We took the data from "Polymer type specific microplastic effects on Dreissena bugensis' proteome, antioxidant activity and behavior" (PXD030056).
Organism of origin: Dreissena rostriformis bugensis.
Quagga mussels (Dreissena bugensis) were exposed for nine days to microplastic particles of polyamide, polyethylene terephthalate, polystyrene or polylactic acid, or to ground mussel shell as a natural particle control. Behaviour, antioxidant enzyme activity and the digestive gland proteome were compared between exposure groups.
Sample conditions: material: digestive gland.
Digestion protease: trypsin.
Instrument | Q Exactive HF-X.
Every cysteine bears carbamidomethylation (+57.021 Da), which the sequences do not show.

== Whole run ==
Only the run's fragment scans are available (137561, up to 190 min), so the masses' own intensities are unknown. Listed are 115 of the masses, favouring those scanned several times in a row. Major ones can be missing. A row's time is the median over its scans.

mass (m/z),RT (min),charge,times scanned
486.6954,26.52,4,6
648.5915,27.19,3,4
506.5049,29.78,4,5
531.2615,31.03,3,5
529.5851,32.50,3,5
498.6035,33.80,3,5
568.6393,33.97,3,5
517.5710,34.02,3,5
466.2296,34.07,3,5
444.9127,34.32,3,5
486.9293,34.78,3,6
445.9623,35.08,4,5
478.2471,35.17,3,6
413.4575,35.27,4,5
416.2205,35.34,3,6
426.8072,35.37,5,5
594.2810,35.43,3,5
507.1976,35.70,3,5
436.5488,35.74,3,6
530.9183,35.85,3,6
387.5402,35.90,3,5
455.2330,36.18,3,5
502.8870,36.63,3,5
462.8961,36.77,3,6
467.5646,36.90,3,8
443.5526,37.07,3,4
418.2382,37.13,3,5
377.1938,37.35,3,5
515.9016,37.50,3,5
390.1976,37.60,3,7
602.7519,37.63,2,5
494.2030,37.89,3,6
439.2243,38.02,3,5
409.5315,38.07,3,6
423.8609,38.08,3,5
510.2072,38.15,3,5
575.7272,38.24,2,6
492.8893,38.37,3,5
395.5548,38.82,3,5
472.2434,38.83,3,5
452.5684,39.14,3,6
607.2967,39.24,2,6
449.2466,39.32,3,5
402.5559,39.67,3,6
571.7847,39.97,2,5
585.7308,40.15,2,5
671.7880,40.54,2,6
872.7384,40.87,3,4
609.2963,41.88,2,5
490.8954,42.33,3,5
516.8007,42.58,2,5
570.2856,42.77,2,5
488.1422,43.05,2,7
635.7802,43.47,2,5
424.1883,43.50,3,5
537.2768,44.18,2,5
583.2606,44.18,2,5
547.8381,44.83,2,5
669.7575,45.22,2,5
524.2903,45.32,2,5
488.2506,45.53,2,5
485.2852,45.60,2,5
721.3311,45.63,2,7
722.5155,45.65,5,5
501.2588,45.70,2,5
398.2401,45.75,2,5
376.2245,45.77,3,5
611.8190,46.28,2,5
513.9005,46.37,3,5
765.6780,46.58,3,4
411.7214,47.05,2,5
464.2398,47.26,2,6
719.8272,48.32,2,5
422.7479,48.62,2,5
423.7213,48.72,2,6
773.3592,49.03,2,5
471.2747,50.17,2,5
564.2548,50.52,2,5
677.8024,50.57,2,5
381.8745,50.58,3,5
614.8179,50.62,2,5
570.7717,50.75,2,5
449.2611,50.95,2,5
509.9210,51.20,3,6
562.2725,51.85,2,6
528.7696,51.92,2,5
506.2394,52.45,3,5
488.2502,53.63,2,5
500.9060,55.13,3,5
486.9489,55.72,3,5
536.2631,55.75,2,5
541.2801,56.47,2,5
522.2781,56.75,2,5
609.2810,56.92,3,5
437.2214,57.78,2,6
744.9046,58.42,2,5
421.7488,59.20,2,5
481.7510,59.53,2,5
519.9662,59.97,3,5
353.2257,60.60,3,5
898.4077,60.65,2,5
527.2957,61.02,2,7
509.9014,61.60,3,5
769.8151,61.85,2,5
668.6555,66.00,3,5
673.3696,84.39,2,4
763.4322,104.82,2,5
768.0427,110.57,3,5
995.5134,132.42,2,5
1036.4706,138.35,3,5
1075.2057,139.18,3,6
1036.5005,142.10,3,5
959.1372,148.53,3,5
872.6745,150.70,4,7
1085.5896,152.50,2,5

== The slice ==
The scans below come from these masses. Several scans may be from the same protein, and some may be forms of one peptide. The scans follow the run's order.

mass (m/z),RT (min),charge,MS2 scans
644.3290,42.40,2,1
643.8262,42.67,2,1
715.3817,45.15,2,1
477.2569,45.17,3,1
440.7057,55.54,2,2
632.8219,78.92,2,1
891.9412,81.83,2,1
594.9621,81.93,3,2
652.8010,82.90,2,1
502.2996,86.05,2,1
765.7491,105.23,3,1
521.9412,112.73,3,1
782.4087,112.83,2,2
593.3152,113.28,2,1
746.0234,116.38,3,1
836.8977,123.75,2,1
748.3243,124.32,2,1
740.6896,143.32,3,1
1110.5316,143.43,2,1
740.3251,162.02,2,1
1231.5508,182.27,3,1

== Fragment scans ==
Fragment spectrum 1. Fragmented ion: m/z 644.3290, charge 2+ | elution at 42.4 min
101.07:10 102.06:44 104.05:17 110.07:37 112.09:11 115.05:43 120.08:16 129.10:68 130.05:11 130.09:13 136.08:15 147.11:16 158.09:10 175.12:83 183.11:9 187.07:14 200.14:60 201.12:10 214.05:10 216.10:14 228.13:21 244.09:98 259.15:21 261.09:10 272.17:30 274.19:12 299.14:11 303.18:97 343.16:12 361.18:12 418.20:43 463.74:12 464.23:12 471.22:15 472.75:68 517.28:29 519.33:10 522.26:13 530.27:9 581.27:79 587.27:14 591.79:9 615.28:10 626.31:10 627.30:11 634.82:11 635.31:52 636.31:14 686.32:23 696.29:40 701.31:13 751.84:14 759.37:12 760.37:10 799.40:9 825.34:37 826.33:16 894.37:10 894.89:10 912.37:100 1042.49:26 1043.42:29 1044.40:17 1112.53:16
Identified fragments: y1 = 175.12 | y3 = 361.18 | y4 = 517.28 | y8 2+ = 472.75 | y9 2+ = 530.27 | b2 = 228.13 | b3 = 343.16 | b4 = 471.22 | b8 2+ = 463.74 | b10 = 1112.53 | y1-NH3 = 158.09 | y5-NH3 = 615.28 | y6-NH3 = 686.32 | y7-NH3 = 799.40 | y8-NH3 2+ = 464.23 | y9-NH3 = 1042.49 | a2 = 200.14 | parent-H2O 2+ = 634.82 | parent-NH3 2+ = 635.31 | immonium Q = 101.07 | immonium E = 102.06 | immonium R-NH3 = 112.09
Match: NIDQIADRGER isolated at M+1, probability 99%

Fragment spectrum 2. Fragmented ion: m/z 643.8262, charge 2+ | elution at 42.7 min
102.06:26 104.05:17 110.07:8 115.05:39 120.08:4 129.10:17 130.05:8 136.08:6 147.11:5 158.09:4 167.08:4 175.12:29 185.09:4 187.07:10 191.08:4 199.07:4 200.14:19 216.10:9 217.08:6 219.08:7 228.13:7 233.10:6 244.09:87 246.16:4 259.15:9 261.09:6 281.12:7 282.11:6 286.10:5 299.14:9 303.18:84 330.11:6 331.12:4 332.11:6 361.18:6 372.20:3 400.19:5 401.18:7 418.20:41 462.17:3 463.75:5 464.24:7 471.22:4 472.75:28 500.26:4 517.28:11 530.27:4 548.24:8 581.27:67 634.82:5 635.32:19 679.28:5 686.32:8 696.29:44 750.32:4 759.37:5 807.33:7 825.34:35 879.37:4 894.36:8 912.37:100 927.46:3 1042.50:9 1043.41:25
Identified fragments: y1 = 175.12 | y3 = 361.18 | y4 = 517.28 | y8 2+ = 472.75 | y9 2+ = 530.27 | b2 = 228.13 | b4 = 471.22 | y1-NH3 = 158.09 | y4-NH3 = 500.26 | y6-NH3 = 686.32 | y8-NH3 = 927.46 | y8-NH3 2+ = 464.24 | y9-NH3 = 1042.50 | a2 = 200.14 | parent-H2O 2+ = 634.82 | parent-NH3 2+ = 635.32 | immonium E = 102.06
Match: NIDQIADRGER, probability 99%

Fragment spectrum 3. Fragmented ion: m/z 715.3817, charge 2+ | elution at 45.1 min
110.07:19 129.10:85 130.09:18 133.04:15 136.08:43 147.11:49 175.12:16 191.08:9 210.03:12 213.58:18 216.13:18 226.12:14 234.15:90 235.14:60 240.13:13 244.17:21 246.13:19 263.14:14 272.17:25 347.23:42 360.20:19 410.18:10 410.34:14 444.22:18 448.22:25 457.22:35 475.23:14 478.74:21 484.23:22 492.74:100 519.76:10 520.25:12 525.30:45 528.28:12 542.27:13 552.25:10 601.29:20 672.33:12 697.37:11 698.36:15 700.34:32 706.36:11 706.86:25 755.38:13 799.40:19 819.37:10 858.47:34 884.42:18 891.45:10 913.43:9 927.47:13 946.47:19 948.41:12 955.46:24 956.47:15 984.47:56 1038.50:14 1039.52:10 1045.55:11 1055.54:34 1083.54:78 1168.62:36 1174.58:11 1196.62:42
Identified fragments: y1 = 147.11 | y2 = 234.15 | y3 = 347.23 | b5 = 601.29 | b8 = 913.43 | b8 2+ = 457.22 | b9 = 984.47 | b9 2+ = 492.74 | b10 = 1083.54 | b10 2+ = 542.27 | b11 = 1196.62 | y1-H2O = 129.10 | y1-NH3 = 130.09 | y2-H2O = 216.13 | b8-H2O 2+ = 448.22 | b9-NH3 2+ = 484.23 | a1 = 133.04 | a2 = 246.13 | a9 = 956.47 | a10 = 1055.54 | parent-NH3 2+ = 706.86
Match: CLGRNPTNAVISK, probability 99%

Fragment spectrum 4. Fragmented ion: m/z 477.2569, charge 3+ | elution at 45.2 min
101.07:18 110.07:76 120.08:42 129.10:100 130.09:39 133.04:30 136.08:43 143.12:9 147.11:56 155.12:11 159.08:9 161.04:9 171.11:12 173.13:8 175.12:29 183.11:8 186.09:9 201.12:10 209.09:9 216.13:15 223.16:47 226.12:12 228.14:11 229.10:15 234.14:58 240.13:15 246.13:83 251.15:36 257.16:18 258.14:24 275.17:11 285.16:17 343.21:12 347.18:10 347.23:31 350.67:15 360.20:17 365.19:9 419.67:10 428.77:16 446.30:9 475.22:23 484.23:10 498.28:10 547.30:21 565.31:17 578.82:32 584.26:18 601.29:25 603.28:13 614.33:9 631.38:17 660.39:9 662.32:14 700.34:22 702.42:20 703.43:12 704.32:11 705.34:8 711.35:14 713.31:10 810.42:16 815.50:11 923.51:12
The same neutral mass as scan 3, in a different charge state and at about the same time. The peaks in common include that scan's b5, y1, y2 and y3.
Identified fragments: y1 = 147.11 | y2 = 234.14 | y3 = 347.23 | y4 = 446.30 | y6 = 631.38 | y11 2+ = 578.82 | b5 = 601.29 | y1-H2O = 129.10 | y1-NH3 = 130.09 | y2-H2O = 216.13 | b5-NH3 = 584.26 | a1 = 133.04 | a2 = 246.13 | NAV internal = 285.16
Match: CLGRNPTNAVISK, probability 99%

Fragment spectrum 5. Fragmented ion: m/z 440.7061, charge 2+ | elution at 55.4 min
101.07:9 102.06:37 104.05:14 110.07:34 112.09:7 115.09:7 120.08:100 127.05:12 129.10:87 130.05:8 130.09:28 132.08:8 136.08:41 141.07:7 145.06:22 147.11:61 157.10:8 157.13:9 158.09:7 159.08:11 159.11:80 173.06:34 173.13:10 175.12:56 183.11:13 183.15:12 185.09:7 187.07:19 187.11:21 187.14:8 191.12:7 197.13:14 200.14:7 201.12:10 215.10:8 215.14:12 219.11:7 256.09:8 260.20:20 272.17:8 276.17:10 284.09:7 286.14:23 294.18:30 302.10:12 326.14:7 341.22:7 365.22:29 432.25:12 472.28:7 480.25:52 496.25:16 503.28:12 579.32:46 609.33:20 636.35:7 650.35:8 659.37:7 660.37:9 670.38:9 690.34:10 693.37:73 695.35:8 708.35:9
Identified fragments: y1 = 147.11 | y2 = 294.18 | y3 = 365.22 | y4 = 480.25 | y5 = 579.32 | y6 = 708.35 | b2 = 173.06 | b3 = 302.10 | y1-H2O = 129.10 | y1-NH3 = 130.09 | y2-H2O = 276.17 | y6-H2O = 690.34 | b3-H2O = 284.09 | a2 = 145.06 | GEV internal = 286.14 | immonium E = 102.06 | immonium F = 120.08
Match: DGEVDAFK, probability 99%

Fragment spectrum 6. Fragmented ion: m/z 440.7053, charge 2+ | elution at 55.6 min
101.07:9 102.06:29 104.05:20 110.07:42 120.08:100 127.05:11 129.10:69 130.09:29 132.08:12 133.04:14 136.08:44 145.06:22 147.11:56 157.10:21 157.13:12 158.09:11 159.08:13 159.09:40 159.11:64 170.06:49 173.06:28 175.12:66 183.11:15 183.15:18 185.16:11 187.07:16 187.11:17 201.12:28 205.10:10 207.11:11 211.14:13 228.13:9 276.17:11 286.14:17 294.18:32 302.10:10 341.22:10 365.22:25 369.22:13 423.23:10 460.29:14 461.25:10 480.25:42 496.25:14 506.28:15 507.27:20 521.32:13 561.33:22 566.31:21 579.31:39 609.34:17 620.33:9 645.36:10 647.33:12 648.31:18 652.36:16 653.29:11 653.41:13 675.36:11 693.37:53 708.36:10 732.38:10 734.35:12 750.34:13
Same precursor as scan 5 and at about the same time. The peaks in common include that scan's b2, b3, y1, y2, y3, y4, y5 and y6.
Identified fragments: y1 = 147.11 | y2 = 294.18 | y3 = 365.22 | y4 = 480.25 | y5 = 579.31 | y6 = 708.36 | b2 = 173.06 | b3 = 302.10 | y1-H2O = 129.10 | y1-NH3 = 130.09 | y2-H2O = 276.17 | a2 = 145.06 | GEV internal = 286.14 | immonium E = 102.06 | immonium F = 120.08
Match: DGEVDAFK, probability 99%

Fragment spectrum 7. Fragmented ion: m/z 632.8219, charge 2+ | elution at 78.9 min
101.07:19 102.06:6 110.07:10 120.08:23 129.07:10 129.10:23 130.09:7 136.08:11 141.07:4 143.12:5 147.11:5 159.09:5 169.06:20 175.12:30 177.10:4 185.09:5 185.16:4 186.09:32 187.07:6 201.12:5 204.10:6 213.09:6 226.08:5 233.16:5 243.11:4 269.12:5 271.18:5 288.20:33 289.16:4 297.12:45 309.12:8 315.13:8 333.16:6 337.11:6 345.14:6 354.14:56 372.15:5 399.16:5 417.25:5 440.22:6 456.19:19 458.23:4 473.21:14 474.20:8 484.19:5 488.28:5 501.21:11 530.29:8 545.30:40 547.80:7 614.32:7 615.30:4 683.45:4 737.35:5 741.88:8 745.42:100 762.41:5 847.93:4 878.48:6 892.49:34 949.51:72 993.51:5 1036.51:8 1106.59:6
Identified fragments: y1 = 175.12 | y2 = 288.20 | y3 = 417.25 | y4 = 488.28 | y5 = 545.30 | y7 = 745.42 | y8 = 892.49 | y9 = 949.51 | b2 = 187.07 | b3 = 315.13 | b4 = 372.15 | y2-NH3 = 271.18 | y10-H2O 2+ = 530.29 | b2-H2O = 169.06 | b3-H2O = 297.12 | b4-H2O = 354.14 | b5-H2O = 501.21 | a1 = 102.06 | GA internal = 129.07 | GQ internal = 186.09 | IS internal = 201.12 | GQG internal = 243.11 | QGF internal = 333.16 | immonium Q = 101.07 | immonium F = 120.08
Match: EGQGFISGAELR isolated at M+1, probability 99%

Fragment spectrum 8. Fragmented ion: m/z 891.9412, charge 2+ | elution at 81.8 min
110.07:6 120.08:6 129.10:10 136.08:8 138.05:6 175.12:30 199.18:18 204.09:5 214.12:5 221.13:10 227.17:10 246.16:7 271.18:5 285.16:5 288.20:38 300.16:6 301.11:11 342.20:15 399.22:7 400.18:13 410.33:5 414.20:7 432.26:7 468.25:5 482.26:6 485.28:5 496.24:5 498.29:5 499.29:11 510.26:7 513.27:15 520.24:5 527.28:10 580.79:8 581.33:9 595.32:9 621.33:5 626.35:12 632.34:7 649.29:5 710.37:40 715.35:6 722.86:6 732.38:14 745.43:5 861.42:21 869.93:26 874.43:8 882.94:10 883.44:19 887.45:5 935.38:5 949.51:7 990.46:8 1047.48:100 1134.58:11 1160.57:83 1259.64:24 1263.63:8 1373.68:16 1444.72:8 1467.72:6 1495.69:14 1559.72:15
Identified fragments: y1 = 175.12 | y2 = 288.20 | y6 = 632.34 | y7 = 745.43 | y9 = 949.51 | y11 = 1134.58 | y12 = 1263.63 | y13 2+ = 710.37 | b4 = 520.24 | b5 = 649.29 | b14 = 1495.69 | y2-NH3 = 271.18 | a2 = 221.13 | parent-H2O 2+ = 882.94 | parent-NH3 2+ = 883.44 | immonium F = 120.08
Match: TFDREGQGFISGAELR, probability 99%

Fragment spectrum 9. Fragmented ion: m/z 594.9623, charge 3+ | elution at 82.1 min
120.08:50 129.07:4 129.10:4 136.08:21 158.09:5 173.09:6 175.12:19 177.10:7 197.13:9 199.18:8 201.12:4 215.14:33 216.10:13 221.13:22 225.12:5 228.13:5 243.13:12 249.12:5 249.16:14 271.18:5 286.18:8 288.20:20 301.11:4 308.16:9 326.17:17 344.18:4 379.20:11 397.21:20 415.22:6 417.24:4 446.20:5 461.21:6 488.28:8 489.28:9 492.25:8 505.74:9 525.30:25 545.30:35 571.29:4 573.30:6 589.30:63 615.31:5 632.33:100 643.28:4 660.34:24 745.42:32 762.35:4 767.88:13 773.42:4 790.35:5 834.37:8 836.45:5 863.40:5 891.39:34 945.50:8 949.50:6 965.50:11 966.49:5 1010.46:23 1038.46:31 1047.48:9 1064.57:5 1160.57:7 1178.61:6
The same neutral mass as scan 8, in a different charge state and at about the same time. The peaks in common include scan 8's y1, y2, y6, y7 and y9.
Identified fragments: y1 = 175.12 | y2 = 288.20 | y3 = 417.24 | y4 = 488.28 | y5 = 545.30 | y6 = 632.33 | y7 = 745.42 | y9 = 949.50 | y14 2+ = 767.88 | b2 = 249.12 | b7 = 834.37 | b8 = 891.39 | b8 2+ = 446.20 | b9 = 1038.46 | y1-NH3 = 158.09 | y2-NH3 = 271.18 | y6-NH3 = 615.31 | y6-NH3 2+ = 308.16 | a2 = 221.13 | a8 = 863.40 | a9 = 1010.46 | GA internal = 129.07 | IS internal = 201.12 | SGA internal = 216.10 | immonium F = 120.08
Match: TFDREGQGFISGAELR, probability 99%
Further peaks fit a co-eluting peptide: EITALAPPTM[Oxidation]K/2 at m/z 594.32, with b2 = 243.13 | b3 = 344.18 | b4 = 415.22 | y4 = 492.25 | y5 = 589.30 | y6 = 660.34 | y7 = 773.42 | y9 = 945.50

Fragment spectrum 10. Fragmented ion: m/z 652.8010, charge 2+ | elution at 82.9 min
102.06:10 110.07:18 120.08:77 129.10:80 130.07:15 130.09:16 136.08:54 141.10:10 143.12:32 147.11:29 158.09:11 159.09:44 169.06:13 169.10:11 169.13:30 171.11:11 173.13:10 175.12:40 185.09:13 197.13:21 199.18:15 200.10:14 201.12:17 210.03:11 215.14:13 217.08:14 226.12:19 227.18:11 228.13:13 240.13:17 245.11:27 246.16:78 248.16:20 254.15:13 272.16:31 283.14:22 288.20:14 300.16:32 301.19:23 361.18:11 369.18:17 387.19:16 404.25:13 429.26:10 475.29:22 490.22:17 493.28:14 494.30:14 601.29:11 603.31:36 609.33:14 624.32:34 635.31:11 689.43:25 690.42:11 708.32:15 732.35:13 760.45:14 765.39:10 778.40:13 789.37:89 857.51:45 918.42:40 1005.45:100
Identified fragments: y1 = 175.12 | y2 = 246.16 | y3 = 361.18 | y4 = 490.22 | y5 = 603.31 | y6 = 732.35 | y7 = 789.37 | y8 = 918.42 | y9 = 1005.45 | b3 = 300.16 | b4 = 387.19 | y1-NH3 = 158.09 | b2-H2O = 169.06 | b4-H2O = 369.18 | a1 = 102.06 | a3 = 272.16
Match: [Acetyl]-SGLSEGEIEDAR, probability 99%

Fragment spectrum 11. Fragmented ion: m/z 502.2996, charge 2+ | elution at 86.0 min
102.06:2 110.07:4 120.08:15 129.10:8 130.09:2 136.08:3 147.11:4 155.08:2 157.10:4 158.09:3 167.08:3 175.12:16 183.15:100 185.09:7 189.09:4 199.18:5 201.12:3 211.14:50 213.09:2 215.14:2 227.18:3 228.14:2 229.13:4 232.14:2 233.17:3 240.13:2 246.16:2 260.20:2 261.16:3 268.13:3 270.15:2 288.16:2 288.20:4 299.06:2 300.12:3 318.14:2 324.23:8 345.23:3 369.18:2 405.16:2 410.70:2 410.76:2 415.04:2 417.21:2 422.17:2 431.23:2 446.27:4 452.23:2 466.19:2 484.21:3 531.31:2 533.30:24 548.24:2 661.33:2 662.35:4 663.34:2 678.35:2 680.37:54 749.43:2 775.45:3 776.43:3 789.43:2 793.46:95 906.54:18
Identified fragments: y1 = 175.12 | y2 = 246.16 | y3 = 345.23 | y4 = 446.27 | y5 = 533.30 | y6 = 680.37 | y7 = 793.46 | y8 = 906.54 | b2 = 211.14 | b3 = 324.23 | y1-NH3 = 158.09 | y2-NH3 = 229.13 | y6-NH3 = 663.34 | y7-H2O = 775.45 | y7-NH3 = 776.43 | a2 = 183.15 | ST internal = 189.09 | IL-CO internal = 199.18 | TV internal = 201.12 | IL internal = 227.18 | LF-CO internal = 233.17 | LF internal = 261.16 | immonium F = 120.08
Match: PILFSTVAR, probability 99%

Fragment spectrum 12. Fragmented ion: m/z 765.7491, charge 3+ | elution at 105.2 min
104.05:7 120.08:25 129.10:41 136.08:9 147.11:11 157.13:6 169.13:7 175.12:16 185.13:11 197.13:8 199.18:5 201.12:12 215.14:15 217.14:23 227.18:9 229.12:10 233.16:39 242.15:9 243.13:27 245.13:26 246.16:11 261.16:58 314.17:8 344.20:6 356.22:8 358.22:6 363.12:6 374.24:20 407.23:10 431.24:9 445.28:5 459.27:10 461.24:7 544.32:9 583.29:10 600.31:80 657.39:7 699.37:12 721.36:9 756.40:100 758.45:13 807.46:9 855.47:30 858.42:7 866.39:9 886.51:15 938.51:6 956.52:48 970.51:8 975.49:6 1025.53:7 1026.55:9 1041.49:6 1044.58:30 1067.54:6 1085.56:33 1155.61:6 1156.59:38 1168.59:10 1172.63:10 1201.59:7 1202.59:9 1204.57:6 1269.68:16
Identified fragments: y1 = 147.11 | y7 = 807.46 | y8 = 938.51 | y9 = 1025.53 | y18 2+ = 1026.55 | b2 = 243.13 | b3 = 356.22 | b10 = 1156.59 | b11 = 1269.68 | y1-H2O = 129.10 | y8-NH3 2+ = 461.24 | a2 = 215.14 | immonium M = 104.05 | immonium F = 120.08
Match: LELLVDKTEDLSMNAVTFKK isolated at M+1, probability 85%

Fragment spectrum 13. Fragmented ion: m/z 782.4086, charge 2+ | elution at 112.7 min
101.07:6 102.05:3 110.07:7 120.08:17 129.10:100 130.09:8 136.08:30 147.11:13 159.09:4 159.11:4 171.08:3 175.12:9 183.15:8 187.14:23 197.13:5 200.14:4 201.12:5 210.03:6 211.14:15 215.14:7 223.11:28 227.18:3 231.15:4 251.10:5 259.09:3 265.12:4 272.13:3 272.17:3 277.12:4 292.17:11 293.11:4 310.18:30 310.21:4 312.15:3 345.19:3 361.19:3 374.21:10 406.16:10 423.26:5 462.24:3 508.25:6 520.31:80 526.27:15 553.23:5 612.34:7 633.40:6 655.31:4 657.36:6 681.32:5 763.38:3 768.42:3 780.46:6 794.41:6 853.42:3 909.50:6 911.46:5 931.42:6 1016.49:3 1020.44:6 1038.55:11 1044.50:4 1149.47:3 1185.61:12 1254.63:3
Identified fragments: y1 = 147.11 | y2 = 310.18 | y3 = 423.26 | y4 = 520.31 | y5 = 633.40 | y6 = 780.46 | y7 = 909.50 | y8 = 1038.55 | y9 = 1185.61 | y10 2+ = 657.36 | b2 = 251.10 | b4 = 526.27 | b5 = 655.31 | b7 = 931.42 | b8 = 1044.50 | b10 = 1254.63 | y1-H2O = 129.10 | y1-NH3 = 130.09 | y2-H2O = 292.17 | b3-H2O = 361.19 | b4-H2O = 508.25 | a2 = 223.11 | IP-CO internal = 183.15 | IP internal = 211.14 | EE internal = 259.09 | FE internal = 277.12 | PLY internal = 374.21 | FEE internal = 406.16 | FEEF internal = 553.23 | immonium E = 102.05 | immonium F = 120.08 | immonium Y = 136.08
Match: SYKFEEFIPLYK, probability 99%

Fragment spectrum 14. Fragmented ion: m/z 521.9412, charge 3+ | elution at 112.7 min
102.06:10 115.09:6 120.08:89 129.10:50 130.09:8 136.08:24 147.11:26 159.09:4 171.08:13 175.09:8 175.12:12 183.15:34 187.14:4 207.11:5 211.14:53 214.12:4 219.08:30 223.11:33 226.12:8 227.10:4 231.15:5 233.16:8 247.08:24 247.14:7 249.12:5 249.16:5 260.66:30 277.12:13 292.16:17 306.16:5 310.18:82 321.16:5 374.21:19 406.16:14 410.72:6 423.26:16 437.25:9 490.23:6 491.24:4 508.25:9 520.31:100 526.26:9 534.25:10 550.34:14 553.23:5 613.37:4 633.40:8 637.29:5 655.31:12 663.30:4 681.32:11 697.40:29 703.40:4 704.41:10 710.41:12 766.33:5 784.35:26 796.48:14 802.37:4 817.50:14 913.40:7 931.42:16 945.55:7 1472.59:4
The same neutral mass as scan 13, at another charge and at about the same time. The peaks in common include scan 13's b4, b5, b7, y1, y2, y3, y4 and y5.
Identified fragments: y1 = 147.11 | y2 = 310.18 | y3 = 423.26 | y4 = 520.31 | y4 2+ = 260.66 | y5 = 633.40 | b4 = 526.26 | b5 = 655.31 | b6 = 784.35 | b7 = 931.42 | y1-H2O = 129.10 | y1-NH3 = 130.09 | y2-H2O = 292.16 | b6-H2O = 766.33 | b7-H2O = 913.40 | a2 = 223.11 | IP-CO internal = 183.15 | IP internal = 211.14 | FE-CO internal = 249.12 | FE internal = 277.12 | PLY internal = 374.21 | FEE internal = 406.16 | KFEE internal = 534.25 | FEEF internal = 553.23 | immonium E = 102.06 | immonium F = 120.08 | immonium Y = 136.08
Match: SYKFEEFIPLYK, probability 99%

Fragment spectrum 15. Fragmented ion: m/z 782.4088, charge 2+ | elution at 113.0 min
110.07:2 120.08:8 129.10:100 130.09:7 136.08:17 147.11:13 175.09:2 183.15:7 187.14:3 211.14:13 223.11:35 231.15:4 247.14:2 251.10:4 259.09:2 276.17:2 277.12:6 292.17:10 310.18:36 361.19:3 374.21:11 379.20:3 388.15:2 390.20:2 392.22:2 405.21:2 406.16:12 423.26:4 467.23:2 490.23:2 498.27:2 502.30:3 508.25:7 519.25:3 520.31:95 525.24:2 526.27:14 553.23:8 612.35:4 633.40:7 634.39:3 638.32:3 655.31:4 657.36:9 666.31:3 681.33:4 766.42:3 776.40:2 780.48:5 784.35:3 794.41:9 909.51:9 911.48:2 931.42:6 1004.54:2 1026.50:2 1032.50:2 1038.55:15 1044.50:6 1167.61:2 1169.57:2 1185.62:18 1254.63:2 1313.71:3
Same precursor as scan 13 and at about the same time. Shared peaks include that scan's y2, y3, y4, y5, y7, y8, y9 and y10 2+.
Identified fragments: y1 = 147.11 | y2 = 310.18 | y3 = 423.26 | y4 = 520.31 | y5 = 633.40 | y7 = 909.51 | y8 = 1038.55 | y9 = 1185.62 | y10 = 1313.71 | y10 2+ = 657.36 | b2 = 251.10 | b3 = 379.20 | b4 = 526.27 | b5 = 655.31 | b6 = 784.35 | b7 = 931.42 | b8 = 1044.50 | b10 = 1254.63 | y1-H2O = 129.10 | y1-NH3 = 130.09 | y2-H2O = 292.17 | y4-H2O = 502.30 | y9-H2O = 1167.61 | b3-H2O = 361.19 | b4-H2O = 508.25 | b8-H2O = 1026.50 | a2 = 223.11 | a4 = 498.27 | IP-CO internal = 183.15 | IP internal = 211.14 | EE internal = 259.09 | KF internal = 276.17 | FE internal = 277.12 | PLY internal = 374.21 | FEE-H2O internal = 388.15 | EFI internal = 390.20 | KFE internal = 405.21 | FEE internal = 406.16 | EEFI internal = 519.25 | FEEF internal = 553.23 | immonium F = 120.08 | immonium Y = 136.08
Match: SYKFEEFIPLYK, probability 99%

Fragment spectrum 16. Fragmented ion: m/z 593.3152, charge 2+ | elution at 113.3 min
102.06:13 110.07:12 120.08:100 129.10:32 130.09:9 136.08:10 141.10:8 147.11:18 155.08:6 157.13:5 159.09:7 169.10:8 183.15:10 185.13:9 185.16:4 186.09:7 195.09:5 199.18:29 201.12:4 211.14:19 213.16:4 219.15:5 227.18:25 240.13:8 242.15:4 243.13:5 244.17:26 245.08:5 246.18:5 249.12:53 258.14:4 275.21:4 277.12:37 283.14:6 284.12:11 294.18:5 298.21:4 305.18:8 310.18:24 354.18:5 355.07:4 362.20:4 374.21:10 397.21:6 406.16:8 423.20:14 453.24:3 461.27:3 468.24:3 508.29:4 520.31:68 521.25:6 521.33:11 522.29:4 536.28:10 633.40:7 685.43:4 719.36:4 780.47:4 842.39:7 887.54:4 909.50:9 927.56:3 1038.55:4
Against scan 14, the neutral mass is about 378.19 Da lighter. The peaks in common include scan 14's y1, y2, y4 and y5. Shifted by that mass: that scan's b5 to 277.12 (b2 here), b6 to 406.16 (b3 here).
Identified fragments: y1 = 147.11 | y2 = 310.18 | y4 = 520.31 | y5 = 633.40 | y6 = 780.47 | y7 = 909.50 | y8 = 1038.55 | b2 = 277.12 | b3 = 406.16 | y1-H2O = 129.10 | y1-NH3 = 130.09 | a2 = 249.12 | IP-CO internal = 183.15 | IP internal = 211.14 | PLY internal = 374.21 | immonium E = 102.06 | immonium F = 120.08 | immonium Y = 136.08
Match: FEEFIPLYK, probability 99%

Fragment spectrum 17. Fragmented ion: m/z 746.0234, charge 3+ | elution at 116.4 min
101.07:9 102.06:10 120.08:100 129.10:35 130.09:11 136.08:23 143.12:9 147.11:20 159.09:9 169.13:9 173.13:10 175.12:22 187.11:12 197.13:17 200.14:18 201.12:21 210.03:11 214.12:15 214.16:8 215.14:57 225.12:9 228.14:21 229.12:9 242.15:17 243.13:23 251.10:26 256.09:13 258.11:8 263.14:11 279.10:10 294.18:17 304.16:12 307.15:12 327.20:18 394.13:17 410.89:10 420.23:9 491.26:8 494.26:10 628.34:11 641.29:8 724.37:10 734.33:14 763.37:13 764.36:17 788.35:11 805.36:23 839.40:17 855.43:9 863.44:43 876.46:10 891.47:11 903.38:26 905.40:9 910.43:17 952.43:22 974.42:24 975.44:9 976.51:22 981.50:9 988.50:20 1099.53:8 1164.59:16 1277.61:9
Identified fragments: y1 = 147.11 | y2 = 294.18 | y4 = 494.26 | y5 = 641.29 | y6 = 788.35 | y7 = 903.38 | y8 = 974.42 | b2 = 243.13 | y1-H2O = 129.10 | y1-NH3 = 130.09 | y6-CH4SO = 724.37 | y8-CH4SO = 910.43 | b2-H2O = 225.12 | b7-NH3 = 839.40 | a1 = 102.06 | a2 = 215.14 | immonium Q = 101.07 | immonium F = 120.08
Match: ELLQEKDTGTFADFM[Oxidation]EAFK, probability 90%

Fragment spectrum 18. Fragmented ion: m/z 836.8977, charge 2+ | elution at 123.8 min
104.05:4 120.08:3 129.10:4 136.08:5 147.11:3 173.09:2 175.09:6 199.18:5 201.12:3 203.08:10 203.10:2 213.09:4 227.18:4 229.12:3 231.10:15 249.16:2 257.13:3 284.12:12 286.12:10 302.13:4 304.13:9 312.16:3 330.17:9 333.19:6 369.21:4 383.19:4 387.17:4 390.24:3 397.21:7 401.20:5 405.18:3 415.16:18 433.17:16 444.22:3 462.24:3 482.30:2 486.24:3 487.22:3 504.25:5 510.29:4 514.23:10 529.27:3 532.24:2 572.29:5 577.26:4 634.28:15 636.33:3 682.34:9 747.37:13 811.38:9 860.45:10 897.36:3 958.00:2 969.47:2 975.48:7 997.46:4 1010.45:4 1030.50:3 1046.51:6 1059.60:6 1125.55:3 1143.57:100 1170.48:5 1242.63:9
Identified fragments: y7 = 897.36 | y8 = 1010.45 | y9 = 1170.48 | b2 = 227.18 | b3 = 390.24 | a2 = 199.18 | immonium F = 120.08 | immonium Y = 136.08
Match: IIYLCITDDDFER, probability 90%

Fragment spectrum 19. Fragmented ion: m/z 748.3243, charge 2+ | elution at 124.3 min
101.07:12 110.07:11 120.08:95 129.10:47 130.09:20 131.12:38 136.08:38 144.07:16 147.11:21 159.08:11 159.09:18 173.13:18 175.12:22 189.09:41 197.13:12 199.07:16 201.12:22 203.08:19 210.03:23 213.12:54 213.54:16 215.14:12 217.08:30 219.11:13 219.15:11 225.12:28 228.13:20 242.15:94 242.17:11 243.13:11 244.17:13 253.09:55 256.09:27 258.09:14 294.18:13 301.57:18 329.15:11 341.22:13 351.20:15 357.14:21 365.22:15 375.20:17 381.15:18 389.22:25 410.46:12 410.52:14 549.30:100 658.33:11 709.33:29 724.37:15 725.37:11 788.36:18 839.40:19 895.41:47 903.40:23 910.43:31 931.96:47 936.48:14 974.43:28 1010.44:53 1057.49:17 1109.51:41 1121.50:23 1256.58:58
Against scan 17, the neutral mass is about 740.41 Da lighter. Shared peaks include that scan's y1, y2, y6, y7 and y8.
Identified fragments: y1 = 147.11 | y2 = 294.18 | y3 = 365.22 | y6 = 788.36 | y7 = 903.40 | y8 = 974.43 | y9 = 1121.50 | b2 = 217.08 | y1-H2O = 129.10 | y1-NH3 = 130.09 | y7-CH4SO = 839.40 | y8-CH4SO = 910.43 | y9-CH4SO = 1057.49 | b2-H2O = 199.07 | b3-H2O = 256.09 | b4-H2O = 357.14 | a2 = 189.09 | immonium F = 120.08
Match: DTGTFADFM[Oxidation]EAFK, probability 99%

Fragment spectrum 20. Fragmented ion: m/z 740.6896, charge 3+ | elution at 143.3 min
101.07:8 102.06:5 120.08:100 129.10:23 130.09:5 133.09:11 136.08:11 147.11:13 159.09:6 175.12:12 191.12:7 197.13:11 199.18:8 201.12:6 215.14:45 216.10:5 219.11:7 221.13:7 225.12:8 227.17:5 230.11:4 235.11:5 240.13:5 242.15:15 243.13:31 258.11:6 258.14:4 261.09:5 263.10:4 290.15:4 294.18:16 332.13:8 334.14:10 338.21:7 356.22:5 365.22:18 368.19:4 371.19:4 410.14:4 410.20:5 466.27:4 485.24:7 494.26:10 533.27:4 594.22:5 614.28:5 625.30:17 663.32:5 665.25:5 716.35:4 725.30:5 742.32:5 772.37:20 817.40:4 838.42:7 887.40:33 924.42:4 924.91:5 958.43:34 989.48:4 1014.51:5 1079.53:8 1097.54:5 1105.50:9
Against scan 17, the neutral mass is about 16.00 Da lighter. The peaks in common include scan 17's b2, y1, y2 and y4. Moved by the same mass: scan 17's y5 to 625.30, y6 to 772.37, y7 to 887.40, y8 to 958.43.
Identified fragments: y1 = 147.11 | y2 = 294.18 | y3 = 365.22 | y4 = 494.26 | y5 = 625.30 | y6 = 772.37 | y7 = 887.40 | y8 = 958.43 | y9 = 1105.50 | b2 = 243.13 | b3 = 356.22 | b9 = 1014.51 | y1-H2O = 129.10 | y1-NH3 = 130.09 | b2-H2O = 225.12 | b3-H2O = 338.21 | b4-H2O = 466.27 | b7-H2O = 838.42 | b10-H2O = 1097.54 | a1 = 102.06 | a2 = 215.14 | FA-CO internal = 191.12 | LL-CO internal = 199.18 | FA internal = 219.11 | LL internal = 227.17 | QE-CO internal = 230.11 | DF-CO internal = 235.11 | EK-H2O internal = 240.13 | LQ internal = 242.15 | QE internal = 258.11 | EK internal = 258.14 | ME internal = 261.09 | DF internal = 263.10 | MEA internal = 332.13 | FAD internal = 334.14 | LQE internal = 371.19 | immonium Q = 101.07 | immonium F = 120.08
Match: ELLQEKDTGTFADFMEAFK, probability 99%

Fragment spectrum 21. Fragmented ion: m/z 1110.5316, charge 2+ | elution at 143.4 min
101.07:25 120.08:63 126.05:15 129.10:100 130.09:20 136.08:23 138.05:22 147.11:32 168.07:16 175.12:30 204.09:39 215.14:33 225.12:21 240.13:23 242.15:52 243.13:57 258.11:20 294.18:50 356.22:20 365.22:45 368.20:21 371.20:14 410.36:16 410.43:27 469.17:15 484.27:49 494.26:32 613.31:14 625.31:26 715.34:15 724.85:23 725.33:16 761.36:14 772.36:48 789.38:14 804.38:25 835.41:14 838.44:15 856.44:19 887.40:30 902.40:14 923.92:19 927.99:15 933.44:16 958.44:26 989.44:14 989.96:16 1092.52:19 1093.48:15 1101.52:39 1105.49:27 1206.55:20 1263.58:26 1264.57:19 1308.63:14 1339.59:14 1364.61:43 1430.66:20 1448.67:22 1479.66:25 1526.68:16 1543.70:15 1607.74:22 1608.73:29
The same neutral mass as scan 20, in a different charge state and at about the same time. The peaks in common include scan 20's y2, y3, y4, y5, y6, y7, y8 and y9.
Identified fragments: y1 = 147.11 | y2 = 294.18 | y3 = 365.22 | y4 = 494.26 | y5 = 625.31 | y6 = 772.36 | y7 = 887.40 | y8 = 958.44 | y9 = 1105.49 | y10 = 1206.55 | y11 = 1263.58 | y12 = 1364.61 | y13 = 1479.66 | y14 = 1607.74 | y14 2+ = 804.38 | b2 = 243.13 | b3 = 356.22 | b4 = 484.27 | b5 = 613.31 | b7 = 856.44 | b13 = 1448.67 | b13 2+ = 724.85 | y1-H2O = 129.10 | y1-NH3 = 130.09 | y16-H2O 2+ = 923.92 | b2-H2O = 225.12 | b7-H2O = 838.44 | b13-H2O = 1430.66 | b14-H2O 2+ = 789.38 | a2 = 215.14 | parent-H2O 2+ = 1101.52 | LQ internal = 242.15 | QE internal = 258.11 | immonium Q = 101.07 | immonium F = 120.08
Match: ELLQEKDTGTFADFMEAFK, probability 99%

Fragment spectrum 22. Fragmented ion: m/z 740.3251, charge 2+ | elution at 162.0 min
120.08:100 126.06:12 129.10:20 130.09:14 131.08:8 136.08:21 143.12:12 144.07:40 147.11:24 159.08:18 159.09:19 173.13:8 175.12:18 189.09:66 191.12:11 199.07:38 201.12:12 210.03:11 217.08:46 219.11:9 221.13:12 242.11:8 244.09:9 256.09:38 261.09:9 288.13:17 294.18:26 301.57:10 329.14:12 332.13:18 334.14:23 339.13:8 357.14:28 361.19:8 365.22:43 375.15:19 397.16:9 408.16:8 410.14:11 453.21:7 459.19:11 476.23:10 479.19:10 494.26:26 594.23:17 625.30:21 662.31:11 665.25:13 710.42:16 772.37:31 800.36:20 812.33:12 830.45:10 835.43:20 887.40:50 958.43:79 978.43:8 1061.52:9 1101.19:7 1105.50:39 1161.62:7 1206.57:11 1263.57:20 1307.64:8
Against scan 19, the neutral mass is about 16.00 Da lighter. The peaks in common include that scan's b2, y1, y2 and y3. Shifted by that mass: that scan's y6 to 772.37, y7 to 887.40, y8 to 958.43, y9 to 1105.50.
Identified fragments: y1 = 147.11 | y2 = 294.18 | y3 = 365.22 | y4 = 494.26 | y5 = 625.30 | y6 = 772.37 | y7 = 887.40 | y8 = 958.43 | y9 = 1105.50 | y11 = 1263.57 | b2 = 217.08 | b4 = 375.15 | y1-H2O = 129.10 | y1-NH3 = 130.09 | b2-H2O = 199.07 | b3-H2O = 256.09 | b4-H2O = 357.14 | a2 = 189.09 | TG-CO internal = 131.08 | TG internal = 159.08 | FA-CO internal = 191.12 | FA internal = 219.11 | ME internal = 261.09 | MEA internal = 332.13 | FAD internal = 334.14 | FMEA internal = 479.19 | immonium F = 120.08
Match: DTGTFADFMEAFK, probability 99%

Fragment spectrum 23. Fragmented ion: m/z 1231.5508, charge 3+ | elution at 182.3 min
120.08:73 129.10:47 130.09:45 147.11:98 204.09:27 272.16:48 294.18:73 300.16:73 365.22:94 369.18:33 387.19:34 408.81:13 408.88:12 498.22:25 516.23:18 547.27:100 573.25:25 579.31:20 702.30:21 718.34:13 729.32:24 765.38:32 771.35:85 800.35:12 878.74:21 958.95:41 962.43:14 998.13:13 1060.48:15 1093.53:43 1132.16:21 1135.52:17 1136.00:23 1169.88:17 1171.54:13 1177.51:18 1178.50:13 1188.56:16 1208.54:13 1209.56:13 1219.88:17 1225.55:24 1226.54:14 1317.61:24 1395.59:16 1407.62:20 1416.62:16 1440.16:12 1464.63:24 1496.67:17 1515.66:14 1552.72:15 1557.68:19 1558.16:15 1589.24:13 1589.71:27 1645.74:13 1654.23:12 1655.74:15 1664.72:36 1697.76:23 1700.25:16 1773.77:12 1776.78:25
Relative to scan 5, the neutral mass is about 2812.23 Da heavier. The peaks in common include scan 5's y1, y2, y3 and y5.
Identified fragments: y1 = 147.11 | y2 = 294.18 | y3 = 365.22 | y5 = 579.31 | y7 = 765.38 | y10 = 1093.53 | y10 2+ = 547.27 | y11 = 1208.54 | y13 2+ = 771.35 | y16 2+ = 958.95 | y22 2+ = 1317.61 | y27 2+ = 1589.24 | b3 = 300.16 | b4 = 387.19 | b5 = 516.23 | b6 = 573.25 | b7 = 702.30 | b16 = 1776.78 | b25 2+ = 1464.63 | b27 2+ = 1557.68 | b29 2+ = 1664.72 | b30 2+ = 1700.25 | b31 2+ = 1773.77 | y1-H2O = 129.10 | y1-NH3 = 130.09 | b4-H2O = 369.18 | b5-H2O = 498.22 | b14-H2O = 1496.67 | b29-H2O 2+ = 1655.74 | a3 = 272.16 | parent-H2O 3+ = 1225.55 | immonium F = 120.08
Match: [Acetyl]-SGLSEGEIEDAREVFDLFDFWDGRDGEVDAFK, probability 90%

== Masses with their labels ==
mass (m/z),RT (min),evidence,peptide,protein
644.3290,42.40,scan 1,NIDQIADRGER isolated at M+1,Vesicle-associated membrane protein 7 (A0A9D4QL02)
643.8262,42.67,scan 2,NIDQIADRGER,Vesicle-associated membrane protein 7 (A0A9D4QL02)
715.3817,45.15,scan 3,CLGRNPTNAVISK,Sulfhydryl light chain (A0A9D4JBG8)
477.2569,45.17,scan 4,CLGRNPTNAVISK,Sulfhydryl light chain (A0A9D4JBG8)
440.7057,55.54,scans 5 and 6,DGEVDAFK,Sulfhydryl light chain (A0A9D4JBG8)
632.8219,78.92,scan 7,EGQGFISGAELR isolated at M+1,Sulfhydryl light chain (A0A9D4JBG8)
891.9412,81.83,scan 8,TFDREGQGFISGAELR,Sulfhydryl light chain (A0A9D4JBG8)
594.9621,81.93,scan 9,TFDREGQGFISGAELR,Sulfhydryl light chain (A0A9D4JBG8)
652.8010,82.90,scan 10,[Acetyl]-SGLSEGEIEDAR,Sulfhydryl light chain (A0A9D4JBG8)
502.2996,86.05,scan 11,PILFSTVAR,Vesicle-associated membrane protein 7 (A0A9D4QL02)
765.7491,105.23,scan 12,LELLVDKTEDLSMNAVTFKK isolated at M+1,Vesicle-associated membrane protein 7 (A0A9D4QL02)
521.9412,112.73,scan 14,SYKFEEFIPLYK,Sulfhydryl light chain (A0A9D4JBG8)
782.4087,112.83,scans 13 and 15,SYKFEEFIPLYK,Sulfhydryl light chain (A0A9D4JBG8)
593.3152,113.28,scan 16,FEEFIPLYK,Sulfhydryl light chain (A0A9D4JBG8)
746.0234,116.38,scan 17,ELLQEKDTGTFADFM[Oxidation]EAFK,Sulfhydryl light chain (A0A9D4JBG8)
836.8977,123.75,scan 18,IIYLCITDDDFER,Vesicle-associated membrane protein 7 (A0A9D4QL02)
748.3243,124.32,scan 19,DTGTFADFM[Oxidation]EAFK,Sulfhydryl light chain (A0A9D4JBG8)
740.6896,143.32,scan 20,ELLQEKDTGTFADFMEAFK,Sulfhydryl light chain (A0A9D4JBG8)
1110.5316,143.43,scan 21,ELLQEKDTGTFADFMEAFK,Sulfhydryl light chain (A0A9D4JBG8)
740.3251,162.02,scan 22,DTGTFADFMEAFK,Sulfhydryl light chain (A0A9D4JBG8)
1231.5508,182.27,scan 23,[Acetyl]-SGLSEGEIEDAREVFDLFDFWDGRDGEVDAFK,Sulfhydryl light chain (A0A9D4JBG8)

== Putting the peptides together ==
- Scans 1, 2, 11, 12 and 18: 4 peptides of Vesicle-associated membrane protein 7 (DPMN_108454, A0A9D4QL02, Dreissena polymorpha). These scans cover residues 2-10, 60-72 and 146-176 of its 223 residues.
- Scans 3, 4, 5, 6, 7, 8, 9, 10, 13, 14, 15, 16, 17, 19, 20, 21, 22 and 23: 10 peptides of Sulfhydryl light chain (DPMN_131755, A0A9D4JBG8, Dreissena polymorpha). These scans cover residues 2-33, 40-52 and 63-109 of its 155 residues.